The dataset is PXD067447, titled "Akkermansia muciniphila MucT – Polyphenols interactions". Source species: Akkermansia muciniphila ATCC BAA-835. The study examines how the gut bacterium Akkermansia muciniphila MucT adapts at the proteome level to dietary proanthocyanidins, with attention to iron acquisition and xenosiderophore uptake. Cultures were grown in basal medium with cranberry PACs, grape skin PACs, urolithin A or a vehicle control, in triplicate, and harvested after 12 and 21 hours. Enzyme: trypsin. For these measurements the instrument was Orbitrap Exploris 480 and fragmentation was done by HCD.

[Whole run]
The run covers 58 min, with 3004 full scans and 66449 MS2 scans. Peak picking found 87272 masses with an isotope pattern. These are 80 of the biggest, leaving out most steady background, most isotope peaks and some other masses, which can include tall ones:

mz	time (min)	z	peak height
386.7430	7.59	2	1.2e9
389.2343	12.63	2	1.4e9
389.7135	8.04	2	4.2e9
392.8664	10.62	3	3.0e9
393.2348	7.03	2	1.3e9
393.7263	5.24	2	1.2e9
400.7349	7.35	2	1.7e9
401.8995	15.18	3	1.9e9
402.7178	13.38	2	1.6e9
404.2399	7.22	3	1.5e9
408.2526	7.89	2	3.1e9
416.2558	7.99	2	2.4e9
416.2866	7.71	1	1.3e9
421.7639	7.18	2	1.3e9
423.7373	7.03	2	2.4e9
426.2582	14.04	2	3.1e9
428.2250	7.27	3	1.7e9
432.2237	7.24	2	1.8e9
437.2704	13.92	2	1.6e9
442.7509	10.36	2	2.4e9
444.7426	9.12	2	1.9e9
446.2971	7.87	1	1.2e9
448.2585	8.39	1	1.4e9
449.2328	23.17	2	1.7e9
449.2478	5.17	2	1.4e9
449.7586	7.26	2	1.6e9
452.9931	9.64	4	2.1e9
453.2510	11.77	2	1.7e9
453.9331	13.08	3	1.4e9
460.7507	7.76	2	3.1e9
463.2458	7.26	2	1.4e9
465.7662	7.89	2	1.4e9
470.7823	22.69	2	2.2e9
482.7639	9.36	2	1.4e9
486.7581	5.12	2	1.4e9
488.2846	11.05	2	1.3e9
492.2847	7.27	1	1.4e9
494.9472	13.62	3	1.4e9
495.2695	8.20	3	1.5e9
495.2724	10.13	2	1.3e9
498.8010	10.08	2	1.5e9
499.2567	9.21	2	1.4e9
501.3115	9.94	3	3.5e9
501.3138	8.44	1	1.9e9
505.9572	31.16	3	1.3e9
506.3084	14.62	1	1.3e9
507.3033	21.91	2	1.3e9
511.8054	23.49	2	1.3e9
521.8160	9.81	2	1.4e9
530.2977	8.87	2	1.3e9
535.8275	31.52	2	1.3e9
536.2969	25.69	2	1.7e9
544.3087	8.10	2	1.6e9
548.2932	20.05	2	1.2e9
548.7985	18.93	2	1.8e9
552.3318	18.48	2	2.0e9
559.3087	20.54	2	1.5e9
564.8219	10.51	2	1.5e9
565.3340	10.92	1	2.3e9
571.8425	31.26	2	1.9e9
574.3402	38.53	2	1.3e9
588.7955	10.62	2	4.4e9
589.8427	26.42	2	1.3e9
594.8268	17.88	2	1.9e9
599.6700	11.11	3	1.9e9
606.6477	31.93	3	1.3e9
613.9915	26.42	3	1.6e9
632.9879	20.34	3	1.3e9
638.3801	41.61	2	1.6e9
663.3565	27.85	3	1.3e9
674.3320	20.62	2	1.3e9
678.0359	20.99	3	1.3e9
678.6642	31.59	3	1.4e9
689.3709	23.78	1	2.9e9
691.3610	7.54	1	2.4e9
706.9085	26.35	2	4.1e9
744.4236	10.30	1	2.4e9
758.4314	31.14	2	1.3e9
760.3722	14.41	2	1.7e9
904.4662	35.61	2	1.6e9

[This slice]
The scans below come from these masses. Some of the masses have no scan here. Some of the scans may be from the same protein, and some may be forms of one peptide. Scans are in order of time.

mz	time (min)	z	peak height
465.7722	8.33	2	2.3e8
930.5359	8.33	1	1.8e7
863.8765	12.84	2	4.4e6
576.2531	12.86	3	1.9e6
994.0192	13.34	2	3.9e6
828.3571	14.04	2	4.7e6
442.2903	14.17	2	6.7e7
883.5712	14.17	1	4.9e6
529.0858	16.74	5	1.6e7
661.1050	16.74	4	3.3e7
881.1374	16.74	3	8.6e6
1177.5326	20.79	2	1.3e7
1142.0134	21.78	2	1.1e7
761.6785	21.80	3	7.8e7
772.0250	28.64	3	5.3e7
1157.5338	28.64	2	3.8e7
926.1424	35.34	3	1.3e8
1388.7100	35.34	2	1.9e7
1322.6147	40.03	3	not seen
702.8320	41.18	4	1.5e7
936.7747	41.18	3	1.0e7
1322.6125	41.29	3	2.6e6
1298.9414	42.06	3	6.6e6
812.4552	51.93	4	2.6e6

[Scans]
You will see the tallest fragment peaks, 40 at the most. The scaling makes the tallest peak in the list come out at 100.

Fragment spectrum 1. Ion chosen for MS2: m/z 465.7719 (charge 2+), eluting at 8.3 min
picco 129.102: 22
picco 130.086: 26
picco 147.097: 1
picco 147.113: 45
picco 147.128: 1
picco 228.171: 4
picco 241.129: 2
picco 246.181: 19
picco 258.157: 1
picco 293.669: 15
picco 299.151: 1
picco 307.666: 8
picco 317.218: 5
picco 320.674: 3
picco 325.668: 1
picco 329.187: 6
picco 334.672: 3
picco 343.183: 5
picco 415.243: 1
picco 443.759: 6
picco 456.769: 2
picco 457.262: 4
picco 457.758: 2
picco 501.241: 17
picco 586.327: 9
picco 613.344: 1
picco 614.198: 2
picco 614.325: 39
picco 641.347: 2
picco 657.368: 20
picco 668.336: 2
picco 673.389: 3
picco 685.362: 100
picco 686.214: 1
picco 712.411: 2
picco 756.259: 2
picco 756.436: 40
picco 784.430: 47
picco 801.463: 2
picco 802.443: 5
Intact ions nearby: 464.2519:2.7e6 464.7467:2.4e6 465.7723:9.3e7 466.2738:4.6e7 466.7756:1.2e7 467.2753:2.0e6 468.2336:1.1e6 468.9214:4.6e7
Annotation: y(1) +K at 147.113; y(2) +V at 246.181; y(3) +A at 317.218; y(6) +ENL at 673.389; y(7)²⁺ +R at 415.243; b(2) +TR at 258.157; b(4) +EN at 501.241; b(5) +L at 614.325; b(5)²⁺ at 307.666; b(6) +A at 685.362; b(6)²⁺ at 343.183; b(7) +V at 784.430; y(1)-H2O at 129.102; y(1)-NH3 at 130.086; y(2)-H2O at 228.171; b(2)-NH3 at 241.129; b(5)-NH3²⁺ at 299.151; b(6)-NH3 at 668.336; b(6)-NH3²⁺ at 334.672; a(5) at 586.327; a(6) at 657.368; a(7) at 756.436; precursor-H2O²⁺ at 456.769; precursor-NH3²⁺ at 457.262
Proposed peptide: TRENLAVK
Assignment confidence: 99%
Protein: Bifunctional purine biosynthesis protein PurH (purH, B2URE6)

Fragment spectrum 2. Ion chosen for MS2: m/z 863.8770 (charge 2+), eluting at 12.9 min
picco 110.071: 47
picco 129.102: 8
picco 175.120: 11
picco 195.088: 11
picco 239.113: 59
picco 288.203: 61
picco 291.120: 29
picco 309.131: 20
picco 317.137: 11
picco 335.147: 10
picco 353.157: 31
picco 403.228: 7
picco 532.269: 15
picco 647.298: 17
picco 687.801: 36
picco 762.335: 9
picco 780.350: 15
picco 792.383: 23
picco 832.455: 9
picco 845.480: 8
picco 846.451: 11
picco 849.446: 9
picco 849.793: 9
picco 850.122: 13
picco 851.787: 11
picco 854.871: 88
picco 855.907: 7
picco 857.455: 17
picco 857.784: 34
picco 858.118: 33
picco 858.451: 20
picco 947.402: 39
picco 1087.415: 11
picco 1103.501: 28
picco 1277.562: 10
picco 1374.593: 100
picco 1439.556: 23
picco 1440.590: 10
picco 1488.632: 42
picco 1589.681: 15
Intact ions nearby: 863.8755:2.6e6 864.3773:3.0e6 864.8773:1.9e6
Annotation: y(1) +R at 175.120; y(2) +L at 288.203; y(3) +D at 403.228; y(4) +E at 532.269; y(5) +D at 647.298; y(6) +D at 762.335; y(8) +GQ at 947.402; y(10) +GV at 1103.501; y(11) +C(pam) at 1277.562; y(12) +P at 1374.593; y(12)²⁺ at 687.801; y(13) +N at 1488.632; y(14) +T at 1589.681; b(2) +HT at 239.113; b(3) +N at 353.157; b(7) at 780.350; b(13) at 1439.556; b(3)-H2O at 335.147; precursor-H2O²⁺ at 854.871; immonium H at 110.071
Proposed peptide: HTNPC(pam)GVGQDDEDLR
Assignment confidence: 90%
Protein: Bifunctional purine biosynthesis protein PurH (purH, B2URE6)

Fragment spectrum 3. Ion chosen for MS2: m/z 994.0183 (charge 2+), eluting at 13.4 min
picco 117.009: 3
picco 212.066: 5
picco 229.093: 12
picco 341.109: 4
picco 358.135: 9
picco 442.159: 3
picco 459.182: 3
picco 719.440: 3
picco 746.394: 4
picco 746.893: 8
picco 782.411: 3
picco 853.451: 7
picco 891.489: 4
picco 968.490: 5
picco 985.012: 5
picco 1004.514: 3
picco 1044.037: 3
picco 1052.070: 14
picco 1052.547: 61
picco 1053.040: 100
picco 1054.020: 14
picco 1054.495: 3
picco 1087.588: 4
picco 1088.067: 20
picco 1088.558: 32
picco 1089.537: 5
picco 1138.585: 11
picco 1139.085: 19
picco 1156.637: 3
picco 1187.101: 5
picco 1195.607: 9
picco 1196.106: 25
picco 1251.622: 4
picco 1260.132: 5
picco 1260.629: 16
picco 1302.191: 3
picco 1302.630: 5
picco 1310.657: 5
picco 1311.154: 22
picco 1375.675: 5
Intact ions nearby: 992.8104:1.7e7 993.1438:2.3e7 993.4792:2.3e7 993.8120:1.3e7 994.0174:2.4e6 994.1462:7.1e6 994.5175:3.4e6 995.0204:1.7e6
Annotation: y(6) at 719.440; y(8) +GD at 891.489; y(10) +HK at 1156.637; precursor-H2O²⁺ at 985.012
Proposed peptide: ILDEMQTHKGDTTLKTR
Assignment confidence: 60%
Protein: Bifunctional purine biosynthesis protein PurH (purH, B2URE6), if the peptide is right

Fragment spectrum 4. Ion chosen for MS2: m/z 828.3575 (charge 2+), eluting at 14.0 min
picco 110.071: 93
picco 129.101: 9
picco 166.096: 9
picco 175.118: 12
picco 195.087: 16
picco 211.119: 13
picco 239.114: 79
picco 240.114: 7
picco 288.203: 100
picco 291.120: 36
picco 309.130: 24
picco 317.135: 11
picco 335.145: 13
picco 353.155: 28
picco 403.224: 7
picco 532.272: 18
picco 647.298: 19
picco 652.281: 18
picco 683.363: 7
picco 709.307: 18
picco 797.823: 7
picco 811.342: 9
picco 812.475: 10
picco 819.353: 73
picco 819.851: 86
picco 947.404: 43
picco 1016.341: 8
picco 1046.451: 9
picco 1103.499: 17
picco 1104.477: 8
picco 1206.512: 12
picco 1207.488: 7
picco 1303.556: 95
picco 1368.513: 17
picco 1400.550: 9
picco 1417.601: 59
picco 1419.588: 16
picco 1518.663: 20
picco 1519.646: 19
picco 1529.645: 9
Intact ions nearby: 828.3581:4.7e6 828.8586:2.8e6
Against scan 2, this peptide measures about 71.04 Da lighter. Recurring here: scan 2's b(3), y(1), y(2), y(3), y(4), y(5), y(8) and y(10). Shifted by that mass, divided by the ion's charge: scan 2's b(7) to 709.307, b(13) to 1368.513, y(11) to 1206.512, y(12) to 1303.556, y(12)²⁺ to 652.281.
Annotation: y(1) +R at 175.118; y(2) +L at 288.203; y(3) +D at 403.224; y(4) +E at 532.272; y(5) +D at 647.298; y(8) +GQD at 947.404; y(10) +GV at 1103.499; y(11) +C at 1206.512; y(12) +P at 1303.556; y(12)²⁺ at 652.281; y(13) +N at 1417.601; y(14) +T at 1518.663; b(2) +HT at 239.114; b(3) +N at 353.155; b(7) at 709.307; b(13) at 1368.513; b(3)-H2O at 335.145; a(2) at 211.119; precursor-H2O²⁺ at 819.353; precursor-NH3²⁺ at 819.851; immonium H at 110.071
Proposed peptide: HTNPCGVGQDDEDLR
Assignment confidence: 99%
Protein: Bifunctional purine biosynthesis protein PurH (purH, B2URE6)

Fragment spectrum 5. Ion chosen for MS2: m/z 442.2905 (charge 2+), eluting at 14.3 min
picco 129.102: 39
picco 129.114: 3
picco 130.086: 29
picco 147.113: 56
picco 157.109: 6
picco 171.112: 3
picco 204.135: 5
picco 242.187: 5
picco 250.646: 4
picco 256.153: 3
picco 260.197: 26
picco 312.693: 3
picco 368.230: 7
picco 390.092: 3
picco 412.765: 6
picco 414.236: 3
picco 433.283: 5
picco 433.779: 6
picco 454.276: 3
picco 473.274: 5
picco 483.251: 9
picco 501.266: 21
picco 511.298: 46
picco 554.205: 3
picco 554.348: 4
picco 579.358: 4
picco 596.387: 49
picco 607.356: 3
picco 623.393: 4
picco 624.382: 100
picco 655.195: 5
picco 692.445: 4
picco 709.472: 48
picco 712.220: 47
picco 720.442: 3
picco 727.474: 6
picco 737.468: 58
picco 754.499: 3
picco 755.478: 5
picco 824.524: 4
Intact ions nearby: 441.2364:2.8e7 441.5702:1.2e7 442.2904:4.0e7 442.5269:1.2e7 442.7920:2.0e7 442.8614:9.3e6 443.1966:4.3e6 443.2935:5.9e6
Annotation: y(1) +K at 147.113; y(2) +L at 260.197; y(7) at 727.474; b(4) at 454.276; b(5) +G at 511.298; b(5)²⁺ at 256.153; b(6) +I at 624.382; b(6)²⁺ at 312.693; b(7) +L at 737.468; y(1)-H2O at 129.102; y(1)-NH3 at 130.086; y(2)-H2O at 242.187; b(6)-NH3 at 607.356; b(7)-NH3 at 720.442; a(1) at 129.114; a(6) at 596.387; a(7) at 709.472; precursor-H2O²⁺ at 433.283; precursor-NH3²⁺ at 433.779; int GI at 171.112
Proposed peptide: RPTVGILK
Assignment confidence: 98%
Protein: Bifunctional purine biosynthesis protein PurH (purH, B2URE6)

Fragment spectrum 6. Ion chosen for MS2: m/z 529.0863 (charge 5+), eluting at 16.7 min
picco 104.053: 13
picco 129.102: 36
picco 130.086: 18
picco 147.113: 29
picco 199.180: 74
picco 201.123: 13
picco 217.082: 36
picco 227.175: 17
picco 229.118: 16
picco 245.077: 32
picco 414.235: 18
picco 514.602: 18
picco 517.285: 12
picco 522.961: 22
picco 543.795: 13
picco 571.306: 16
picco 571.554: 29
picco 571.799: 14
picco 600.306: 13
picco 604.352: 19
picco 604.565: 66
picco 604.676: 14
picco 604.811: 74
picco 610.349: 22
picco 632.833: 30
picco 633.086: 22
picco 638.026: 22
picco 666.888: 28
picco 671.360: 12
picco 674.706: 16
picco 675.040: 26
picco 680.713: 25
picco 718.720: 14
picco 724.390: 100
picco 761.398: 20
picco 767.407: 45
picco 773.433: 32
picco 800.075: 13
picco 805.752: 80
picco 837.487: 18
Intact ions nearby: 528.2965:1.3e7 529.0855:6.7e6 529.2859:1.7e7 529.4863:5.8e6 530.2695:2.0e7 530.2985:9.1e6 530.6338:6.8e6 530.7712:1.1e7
Annotation: y(1) +K at 147.113; y(14)²⁺ at 773.433; y(15)²⁺ +K at 837.487; y(16)³⁺ +H at 604.352; y(17)³⁺ +T at 638.026; y(18)³⁺ +Q at 680.713; y(19)³⁺ +M at 724.390; y(20)³⁺ +E at 767.407; y(21)³⁺ +D at 805.752; b(2) +IL at 227.175; y(1)-H2O at 129.102; y(1)-NH3 at 130.086; a(2) at 199.180; int LD-CO at 201.123; int DT at 217.082; int LD at 229.118; int DE at 245.077; immonium M at 104.053
Proposed peptide: ILDEMQTHKGDTTLKTRENLAVK
Assignment confidence: 90%
Protein: Bifunctional purine biosynthesis protein PurH (purH, B2URE6)

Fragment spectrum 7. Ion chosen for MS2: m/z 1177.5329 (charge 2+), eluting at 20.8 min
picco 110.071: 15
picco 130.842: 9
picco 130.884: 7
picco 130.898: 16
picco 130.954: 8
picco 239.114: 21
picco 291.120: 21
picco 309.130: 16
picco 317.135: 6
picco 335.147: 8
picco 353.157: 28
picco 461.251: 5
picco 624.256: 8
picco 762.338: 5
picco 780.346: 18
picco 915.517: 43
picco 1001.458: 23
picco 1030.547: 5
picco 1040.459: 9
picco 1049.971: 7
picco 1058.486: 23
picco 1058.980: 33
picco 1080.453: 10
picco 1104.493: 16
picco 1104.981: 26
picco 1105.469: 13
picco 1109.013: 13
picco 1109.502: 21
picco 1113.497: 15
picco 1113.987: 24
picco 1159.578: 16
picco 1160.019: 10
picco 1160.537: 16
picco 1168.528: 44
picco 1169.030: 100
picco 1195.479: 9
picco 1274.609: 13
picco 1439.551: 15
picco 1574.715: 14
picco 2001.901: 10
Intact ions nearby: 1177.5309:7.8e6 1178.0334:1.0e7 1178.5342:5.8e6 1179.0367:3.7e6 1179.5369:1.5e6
Relative to scan 2, this peptide measures about 627.31 Da heavier. The peaks in common include that scan's b(2), b(3), b(7) and b(13). Moved by the same mass: that scan's y(2) to 915.517 (y(7) here), y(3) to 1030.547 (y(8) here), y(4) to 1159.578 (y(9) here), y(5) to 1274.609 (y(10) here), y(8) to 1574.715 (y(13) here).
Annotation: y(3) +WQK at 461.251; y(7) at 915.517; y(8) +D at 1030.547; y(9) +E at 1159.578; y(10) +D at 1274.609; y(13) +GQD at 1574.715; y(17) at 2001.901; y(17)²⁺ at 1001.458; y(18)²⁺ +N at 1058.486; y(19)²⁺ +T at 1109.013; b(2) +HT at 239.114; b(3) +N at 353.157; b(5) +PC(pam) at 624.256; b(7) +GV at 780.346; b(10) +GQD at 1080.453; b(11) +D at 1195.479; b(13) +ED at 1439.551; b(18)²⁺ at 1040.459; y(18)-NH3²⁺ at 1049.971; b(3)-H2O at 335.147; b(7)-H2O at 762.338; precursor-H2O²⁺ at 1168.528; precursor-NH3²⁺ at 1169.030; immonium H at 110.071; y(18)²⁺ M+1 at 1058.980
Proposed peptide: HTNPC(pam)GVGQDDEDLRNAWQK
Assignment confidence: 75%
Protein: Bifunctional purine biosynthesis protein PurH (purH, B2URE6), if the peptide is right

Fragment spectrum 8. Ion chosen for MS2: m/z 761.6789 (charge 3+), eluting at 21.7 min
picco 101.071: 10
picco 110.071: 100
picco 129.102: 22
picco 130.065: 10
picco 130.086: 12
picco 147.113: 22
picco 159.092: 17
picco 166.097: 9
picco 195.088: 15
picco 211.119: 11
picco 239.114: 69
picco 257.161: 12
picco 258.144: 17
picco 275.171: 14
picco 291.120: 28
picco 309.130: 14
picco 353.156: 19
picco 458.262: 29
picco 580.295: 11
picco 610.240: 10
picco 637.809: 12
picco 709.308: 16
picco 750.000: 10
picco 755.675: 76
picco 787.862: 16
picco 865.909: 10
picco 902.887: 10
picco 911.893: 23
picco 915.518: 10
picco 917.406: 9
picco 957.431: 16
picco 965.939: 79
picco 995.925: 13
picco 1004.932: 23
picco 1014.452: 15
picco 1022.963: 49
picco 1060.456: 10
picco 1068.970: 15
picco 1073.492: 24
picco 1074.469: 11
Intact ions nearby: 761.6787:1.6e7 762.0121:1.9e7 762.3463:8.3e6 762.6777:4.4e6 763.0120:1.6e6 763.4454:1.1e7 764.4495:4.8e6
Relative to scan 4, this peptide measures about 627.31 Da heavier. Shared peaks include scan 4's b(2), b(3) and b(7). Moved by the same mass, divided by the ion's charge: that scan's y(2) to 915.518 (y(7) here), y(12)²⁺ to 965.939 (y(17)²⁺ here).
Annotation: y(1) +K at 147.113; y(2) +Q at 275.171; y(7) at 915.518; y(7)²⁺ at 458.262; y(9)²⁺ +ED at 580.295; y(10)²⁺ +D at 637.809; y(13)²⁺ +GQD at 787.862; y(15)²⁺ +GV at 865.909; y(16)²⁺ +C at 917.406; y(17)²⁺ +P at 965.939; y(18)²⁺ +N at 1022.963; y(19)²⁺ +T at 1073.492; b(2) +HT at 239.114; b(3) +N at 353.156; b(6) +PCG at 610.240; b(7) +V at 709.308; b(17)²⁺ at 911.893; b(18)²⁺ +W at 1004.932; b(19)²⁺ +Q at 1068.970; y(1)-H2O at 129.102; y(1)-NH3 at 130.086; y(2)-H2O at 257.161; y(2)-NH3 at 258.144; y(17)-NH3²⁺ at 957.431; y(18)-NH3²⁺ at 1014.452; b(17)-H2O²⁺ at 902.887; b(18)-H2O²⁺ at 995.925; b(19)-NH3²⁺ at 1060.456; a(2) at 211.119; precursor-H2O³⁺ at 755.675; immonium Q at 101.071; immonium H at 110.071; immonium W at 159.092
Proposed peptide: HTNPCGVGQDDEDLRNAWQK
Assignment confidence: 99%
Protein: Bifunctional purine biosynthesis protein PurH (purH, B2URE6)

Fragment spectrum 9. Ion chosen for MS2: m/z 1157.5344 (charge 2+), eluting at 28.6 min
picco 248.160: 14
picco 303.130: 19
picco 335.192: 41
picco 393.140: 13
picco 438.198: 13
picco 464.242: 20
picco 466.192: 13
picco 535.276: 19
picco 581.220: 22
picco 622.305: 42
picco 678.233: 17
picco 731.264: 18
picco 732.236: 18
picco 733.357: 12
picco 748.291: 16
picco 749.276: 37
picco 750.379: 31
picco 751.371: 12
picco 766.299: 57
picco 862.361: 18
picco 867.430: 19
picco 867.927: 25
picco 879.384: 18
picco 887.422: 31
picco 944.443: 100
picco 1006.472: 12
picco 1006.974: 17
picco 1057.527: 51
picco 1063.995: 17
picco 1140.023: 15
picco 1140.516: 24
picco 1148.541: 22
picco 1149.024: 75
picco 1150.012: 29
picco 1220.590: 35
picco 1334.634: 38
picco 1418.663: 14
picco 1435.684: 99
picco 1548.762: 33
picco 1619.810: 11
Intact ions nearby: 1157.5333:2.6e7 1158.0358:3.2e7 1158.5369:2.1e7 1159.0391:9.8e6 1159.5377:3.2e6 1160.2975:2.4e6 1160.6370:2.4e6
Annotation: y(2) +TK at 248.160; y(3) +S at 335.192; y(5) +AE at 535.276; y(6) +S at 622.305; y(8) +HQ at 887.422; y(9) +G at 944.443; y(10) +L at 1057.527; y(11) +Y at 1220.590; y(12) +N at 1334.634; y(13) +T at 1435.684; y(14) +I at 1548.762; y(15) +A at 1619.810; y(16)²⁺ +N at 867.430; y(18)²⁺ +YD at 1006.472; b(3) +TSN at 303.130; b(4) +Y at 466.192; b(5) +D at 581.220; b(7) +NA at 766.299; b(8) +I at 879.384; y(13)-NH3 at 1418.663; b(6)-NH3 at 678.233; b(7)-H2O at 748.291; b(7)-NH3 at 749.276; b(8)-NH3 at 862.361; a(4) at 438.198; precursor-NH3²⁺ at 1149.024; int NYD at 393.140; y(16)²⁺ M+1 at 867.927; y(18)²⁺ M+1 at 1006.974
Proposed peptide: TSNYDNAITNYLGHQSAESTK
Assignment confidence: 99%
Protein: Bifunctional purine biosynthesis protein PurH (purH, B2URE6)

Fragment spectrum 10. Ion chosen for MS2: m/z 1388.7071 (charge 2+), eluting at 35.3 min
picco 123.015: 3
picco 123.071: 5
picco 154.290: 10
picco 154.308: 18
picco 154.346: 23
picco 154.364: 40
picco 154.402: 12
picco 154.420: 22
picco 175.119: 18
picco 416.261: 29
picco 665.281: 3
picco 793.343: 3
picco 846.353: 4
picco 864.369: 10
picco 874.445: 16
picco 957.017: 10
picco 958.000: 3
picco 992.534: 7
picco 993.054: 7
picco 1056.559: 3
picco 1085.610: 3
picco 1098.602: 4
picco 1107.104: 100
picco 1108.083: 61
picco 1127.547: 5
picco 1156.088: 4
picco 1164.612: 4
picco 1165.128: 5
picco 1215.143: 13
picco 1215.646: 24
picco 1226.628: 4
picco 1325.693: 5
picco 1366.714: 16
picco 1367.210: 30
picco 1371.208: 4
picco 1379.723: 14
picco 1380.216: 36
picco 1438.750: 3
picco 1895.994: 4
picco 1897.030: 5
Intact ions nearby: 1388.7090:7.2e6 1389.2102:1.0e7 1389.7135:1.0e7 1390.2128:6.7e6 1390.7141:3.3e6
Annotation: y(1) +R at 175.119; y(4) +GLA at 416.261; y(8) at 874.445; y(18)²⁺ at 957.017; y(19)²⁺ +A at 992.534; y(20)²⁺ +Q at 1056.559; y(21)²⁺ +T at 1107.104; y(22)²⁺ +D at 1164.612; y(23)²⁺ +T at 1215.143; b(6) at 665.281; b(7) +Q at 793.343; b(8) +A at 864.369; y(10)-NH3 at 1127.547; y(11)-NH3 at 1226.628; y(12)-NH3 at 1325.693; y(18)-NH3 at 1895.994; y(21)-NH3²⁺ at 1098.602; y(22)-NH3²⁺ at 1156.088; b(8)-H2O at 846.353; precursor-H2O²⁺ at 1379.723; precursor-NH3²⁺ at 1380.216; y(23)²⁺ M+1 at 1215.646
Proposed peptide: AFETDTQAPFGGVIVVNRPMTEGLAR
Assignment confidence: 90%
Protein: Bifunctional purine biosynthesis protein PurH (purH, B2URE6)

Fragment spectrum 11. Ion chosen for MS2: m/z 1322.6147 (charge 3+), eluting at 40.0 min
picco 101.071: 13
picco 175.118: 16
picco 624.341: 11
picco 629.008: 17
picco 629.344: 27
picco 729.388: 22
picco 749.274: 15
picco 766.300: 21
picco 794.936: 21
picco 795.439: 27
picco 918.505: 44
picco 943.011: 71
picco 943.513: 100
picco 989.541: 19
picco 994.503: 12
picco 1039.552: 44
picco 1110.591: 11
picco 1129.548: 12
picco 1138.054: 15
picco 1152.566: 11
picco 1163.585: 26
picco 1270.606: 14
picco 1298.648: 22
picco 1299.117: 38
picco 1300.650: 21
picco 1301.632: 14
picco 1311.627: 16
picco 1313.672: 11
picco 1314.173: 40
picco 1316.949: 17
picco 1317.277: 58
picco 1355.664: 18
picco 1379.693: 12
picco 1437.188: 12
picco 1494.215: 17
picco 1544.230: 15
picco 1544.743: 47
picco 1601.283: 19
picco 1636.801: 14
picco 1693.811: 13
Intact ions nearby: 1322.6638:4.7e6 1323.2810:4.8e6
Annotation: y(1) +R at 175.118; y(7) at 918.505; y(8) +A at 989.541; y(9) +C(pam) at 1163.585; y(11) +CI at 1379.693; y(27)²⁺ at 1544.230; b(7) at 766.300; b(7)-NH3 at 749.274; precursor-NH3³⁺ at 1316.949; immonium Q at 101.071; precursor-NH3³⁺ M+1 at 1317.277; y(27)²⁺ M+1 at 1544.743
Proposed peptide: TSNYDNAITNYLGHQSAESTKGSFCIC(pam)APLYQELR
Assignment confidence: 40%
Protein: Bifunctional purine biosynthesis protein PurH (purH, B2URE6), if the peptide is right

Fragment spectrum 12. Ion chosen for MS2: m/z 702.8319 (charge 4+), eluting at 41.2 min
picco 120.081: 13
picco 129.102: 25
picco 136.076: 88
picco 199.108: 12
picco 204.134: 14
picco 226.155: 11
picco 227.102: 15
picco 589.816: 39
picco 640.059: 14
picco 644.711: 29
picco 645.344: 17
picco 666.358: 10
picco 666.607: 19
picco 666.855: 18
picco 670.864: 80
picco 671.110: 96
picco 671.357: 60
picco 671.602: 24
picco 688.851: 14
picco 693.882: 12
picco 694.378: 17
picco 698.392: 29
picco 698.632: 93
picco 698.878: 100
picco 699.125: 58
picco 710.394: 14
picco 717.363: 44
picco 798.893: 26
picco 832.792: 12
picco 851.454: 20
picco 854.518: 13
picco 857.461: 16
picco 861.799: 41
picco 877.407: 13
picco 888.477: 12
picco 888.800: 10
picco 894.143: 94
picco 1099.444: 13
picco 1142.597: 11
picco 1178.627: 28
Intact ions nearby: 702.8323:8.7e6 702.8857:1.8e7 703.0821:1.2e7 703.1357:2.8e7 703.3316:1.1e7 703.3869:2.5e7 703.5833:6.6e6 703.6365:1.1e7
Annotation: y(2) +GK at 204.134; y(6) at 710.394; y(7) +F at 857.461; y(10) +GDI at 1142.597; y(12)²⁺ +SF at 688.851; y(13)²⁺ +G at 717.363; y(14)²⁺ +Y at 798.893; b(10) at 1099.444; y(1)-H2O at 129.102; immonium F at 120.081; immonium Y at 136.076
Proposed peptide: YGDNPHQEASLYGSFGDIFHQLQGK
Assignment confidence: 90%
Protein: Bifunctional purine biosynthesis protein PurH (purH, B2URE6)

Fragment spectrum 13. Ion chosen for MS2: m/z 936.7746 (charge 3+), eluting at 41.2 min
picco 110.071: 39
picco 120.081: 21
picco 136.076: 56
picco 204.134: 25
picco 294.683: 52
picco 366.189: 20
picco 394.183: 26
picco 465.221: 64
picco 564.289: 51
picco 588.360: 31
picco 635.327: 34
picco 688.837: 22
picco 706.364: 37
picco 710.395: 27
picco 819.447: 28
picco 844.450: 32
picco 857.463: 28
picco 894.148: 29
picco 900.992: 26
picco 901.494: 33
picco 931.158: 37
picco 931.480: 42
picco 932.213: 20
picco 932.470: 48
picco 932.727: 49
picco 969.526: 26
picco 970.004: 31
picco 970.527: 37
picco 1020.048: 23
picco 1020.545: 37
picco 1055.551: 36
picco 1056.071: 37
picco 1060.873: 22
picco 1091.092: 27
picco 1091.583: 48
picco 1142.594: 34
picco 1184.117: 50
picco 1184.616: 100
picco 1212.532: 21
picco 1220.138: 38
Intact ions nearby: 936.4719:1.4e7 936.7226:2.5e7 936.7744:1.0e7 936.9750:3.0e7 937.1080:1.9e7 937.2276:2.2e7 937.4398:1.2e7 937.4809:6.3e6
Same neutral mass as scan 12, in a different charge state and at about the same time. Recurring here: scan 12's y(2), y(6), y(7) and y(10).
Annotation: y(2) +GK at 204.134; y(6) at 710.395; y(7) +F at 857.463; y(10) +GDI at 1142.594; b(11) at 1212.532; immonium H at 110.071; immonium F at 120.081; immonium Y at 136.076
Proposed peptide: YGDNPHQEASLYGSFGDIFHQLQGK
Assignment confidence: 60%
Protein: Bifunctional purine biosynthesis protein PurH (purH, B2URE6), if the peptide is right

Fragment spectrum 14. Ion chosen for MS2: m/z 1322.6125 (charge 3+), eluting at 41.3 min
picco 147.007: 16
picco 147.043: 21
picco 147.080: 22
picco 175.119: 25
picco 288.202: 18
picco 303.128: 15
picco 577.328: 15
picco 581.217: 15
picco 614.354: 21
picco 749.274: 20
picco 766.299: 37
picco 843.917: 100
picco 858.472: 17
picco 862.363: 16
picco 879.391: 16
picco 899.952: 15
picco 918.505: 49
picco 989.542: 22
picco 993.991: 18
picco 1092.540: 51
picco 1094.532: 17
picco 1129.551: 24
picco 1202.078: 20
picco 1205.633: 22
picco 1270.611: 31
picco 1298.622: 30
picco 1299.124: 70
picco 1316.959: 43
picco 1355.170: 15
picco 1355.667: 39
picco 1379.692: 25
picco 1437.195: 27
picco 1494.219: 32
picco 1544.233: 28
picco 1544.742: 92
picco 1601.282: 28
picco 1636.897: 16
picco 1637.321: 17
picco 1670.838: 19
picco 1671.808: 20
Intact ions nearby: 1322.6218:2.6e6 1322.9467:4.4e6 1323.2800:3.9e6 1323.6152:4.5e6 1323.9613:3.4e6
Annotation: y(1) +R at 175.119; y(2) +L at 288.202; y(7) at 918.505; y(8) +A at 989.542; y(9) +C at 1092.540; y(10) +I at 1205.633; y(11) +C(pam) at 1379.692; y(15)²⁺ at 899.952; y(17)²⁺ +ST at 993.991; y(23)²⁺ at 1298.622; y(24)²⁺ +L at 1355.170; y(27)²⁺ +TNY at 1544.233; b(3) +TSN at 303.128; b(5) +YD at 581.217; b(7) +NA at 766.299; b(8) +I at 879.391; b(7)-NH3 at 749.274; b(8)-NH3 at 862.363; precursor-NH3³⁺ at 1316.959; y(23)²⁺ M+1 at 1299.124; y(24)²⁺ M+1 at 1355.667; y(27)²⁺ M+1 at 1544.742
Proposed peptide: TSNYDNAITNYLGHQSAESTKGSFC(pam)ICAPLYQELR
Assignment confidence: 40%
Protein: Bifunctional purine biosynthesis protein PurH (purH, B2URE6), if the peptide is right

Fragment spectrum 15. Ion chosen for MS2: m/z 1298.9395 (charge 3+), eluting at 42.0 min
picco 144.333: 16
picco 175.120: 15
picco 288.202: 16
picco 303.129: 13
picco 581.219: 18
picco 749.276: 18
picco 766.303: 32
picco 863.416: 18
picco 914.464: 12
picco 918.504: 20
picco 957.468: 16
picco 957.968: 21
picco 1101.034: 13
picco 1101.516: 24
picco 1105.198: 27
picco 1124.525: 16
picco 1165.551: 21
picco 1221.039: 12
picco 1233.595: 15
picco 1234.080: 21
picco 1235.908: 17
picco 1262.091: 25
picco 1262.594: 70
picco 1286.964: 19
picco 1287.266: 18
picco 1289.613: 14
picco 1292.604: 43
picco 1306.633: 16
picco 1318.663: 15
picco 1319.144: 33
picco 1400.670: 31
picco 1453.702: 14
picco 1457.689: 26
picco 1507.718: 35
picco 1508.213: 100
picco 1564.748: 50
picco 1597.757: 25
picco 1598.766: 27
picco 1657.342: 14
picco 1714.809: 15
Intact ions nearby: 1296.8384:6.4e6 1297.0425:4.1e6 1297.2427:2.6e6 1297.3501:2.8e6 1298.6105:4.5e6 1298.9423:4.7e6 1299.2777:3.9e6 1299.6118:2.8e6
Compared with scan 9, the neutral mass is about 1580.74 Da heavier. The peaks in common include that scan's b(3), b(5) and b(7).
Annotation: y(1) +R at 175.120; y(2) +L at 288.202; y(7) at 918.504; b(3) +TSN at 303.129; b(5) +YD at 581.219; b(7) +NA at 766.303; b(7)-NH3 at 749.276
Proposed peptide: TSNYDNAITNYLGHQSAESTKGSFCICAPLYQELR
Assignment confidence: 60%
Protein: Bifunctional purine biosynthesis protein PurH (purH, B2URE6), if the peptide is right

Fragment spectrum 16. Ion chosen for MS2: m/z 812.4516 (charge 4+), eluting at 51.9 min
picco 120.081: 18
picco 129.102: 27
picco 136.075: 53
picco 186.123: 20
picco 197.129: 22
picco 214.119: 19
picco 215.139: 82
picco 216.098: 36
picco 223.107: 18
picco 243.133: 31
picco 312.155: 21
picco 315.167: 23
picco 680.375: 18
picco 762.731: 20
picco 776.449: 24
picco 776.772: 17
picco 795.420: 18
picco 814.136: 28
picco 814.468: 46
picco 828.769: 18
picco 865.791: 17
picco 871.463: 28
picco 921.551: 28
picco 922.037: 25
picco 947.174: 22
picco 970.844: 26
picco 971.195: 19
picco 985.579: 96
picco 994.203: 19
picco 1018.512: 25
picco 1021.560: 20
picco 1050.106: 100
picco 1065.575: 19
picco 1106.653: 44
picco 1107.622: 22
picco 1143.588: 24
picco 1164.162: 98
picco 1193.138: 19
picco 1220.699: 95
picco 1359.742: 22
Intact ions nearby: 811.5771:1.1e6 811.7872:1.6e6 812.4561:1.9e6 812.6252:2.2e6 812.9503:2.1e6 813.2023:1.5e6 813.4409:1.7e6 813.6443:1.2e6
Annotation: y(16)²⁺ at 921.551; y(18)²⁺ +GA at 985.579; y(19)²⁺ +E at 1050.106; y(20)²⁺ +I at 1106.653; y(21)²⁺ +D at 1164.162; y(21)³⁺ at 776.449; y(22)²⁺ +L at 1220.699; y(22)³⁺ at 814.136; b(2) +EL at 243.133; y(1)-H2O at 129.102; b(3)-H2O at 312.155; a(2) at 215.139; int NV-CO at 186.123; int NV at 214.119; int TN at 216.098; int TNV at 315.167; immonium F at 120.081; immonium Y at 136.075; y(22)³⁺ M+1 at 814.468
Proposed peptide: ELSYTNVLDIEGAAELITQFRRPTVGILK
Assignment confidence: 90%
Protein: Bifunctional purine biosynthesis protein PurH (purH, B2URE6)

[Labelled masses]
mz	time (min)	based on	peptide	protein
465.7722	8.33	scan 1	TRENLAVK	purH
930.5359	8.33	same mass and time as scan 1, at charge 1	TRENLAVK	purH
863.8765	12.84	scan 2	HTNPC(pam)GVGQDDEDLR	purH
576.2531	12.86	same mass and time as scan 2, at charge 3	HTNPC(pam)GVGQDDEDLR	purH
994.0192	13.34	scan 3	ILDEMQTHKGDTTLKTR (uncertain)	purH, if the peptide is right
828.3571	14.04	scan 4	HTNPCGVGQDDEDLR	purH
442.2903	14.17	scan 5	RPTVGILK	purH
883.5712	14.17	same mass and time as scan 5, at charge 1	RPTVGILK	purH
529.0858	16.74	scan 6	ILDEMQTHKGDTTLKTRENLAVK	purH
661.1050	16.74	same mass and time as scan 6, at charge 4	ILDEMQTHKGDTTLKTRENLAVK	purH
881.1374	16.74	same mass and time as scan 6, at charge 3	ILDEMQTHKGDTTLKTRENLAVK	purH
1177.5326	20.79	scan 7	HTNPC(pam)GVGQDDEDLRNAWQK (uncertain)	purH, if the peptide is right
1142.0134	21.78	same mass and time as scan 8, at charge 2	HTNPCGVGQDDEDLRNAWQK	purH
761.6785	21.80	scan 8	HTNPCGVGQDDEDLRNAWQK	purH
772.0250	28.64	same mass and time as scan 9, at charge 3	TSNYDNAITNYLGHQSAESTK	purH
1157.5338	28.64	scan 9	TSNYDNAITNYLGHQSAESTK	purH
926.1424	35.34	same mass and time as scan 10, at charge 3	AFETDTQAPFGGVIVVNRPMTEGLAR	purH
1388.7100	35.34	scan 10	AFETDTQAPFGGVIVVNRPMTEGLAR	purH
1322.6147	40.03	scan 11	TSNYDNAITNYLGHQSAESTKGSFCIC(pam)APLYQELR (only a guess)	purH, if the peptide is right
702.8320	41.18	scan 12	YGDNPHQEASLYGSFGDIFHQLQGK	purH
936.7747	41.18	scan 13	YGDNPHQEASLYGSFGDIFHQLQGK (uncertain)	purH, if the peptide is right
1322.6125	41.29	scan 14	TSNYDNAITNYLGHQSAESTKGSFC(pam)ICAPLYQELR (only a guess)	purH, if the peptide is right
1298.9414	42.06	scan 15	TSNYDNAITNYLGHQSAESTKGSFCICAPLYQELR (uncertain)	purH, if the peptide is right
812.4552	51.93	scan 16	ELSYTNVLDIEGAAELITQFRRPTVGILK	purH

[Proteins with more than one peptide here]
- Scans 1, 2, 4, 5, 6, 8, 9, 10, 12 and 16: 9 peptides of Bifunctional purine biosynthesis protein PurH (purH, B2URE6). These scans cover residues 154-176, 181-201 and 216-315 of its 515 residues. Scans 3, 7, 11, 13, 14 and 15 may belong here too.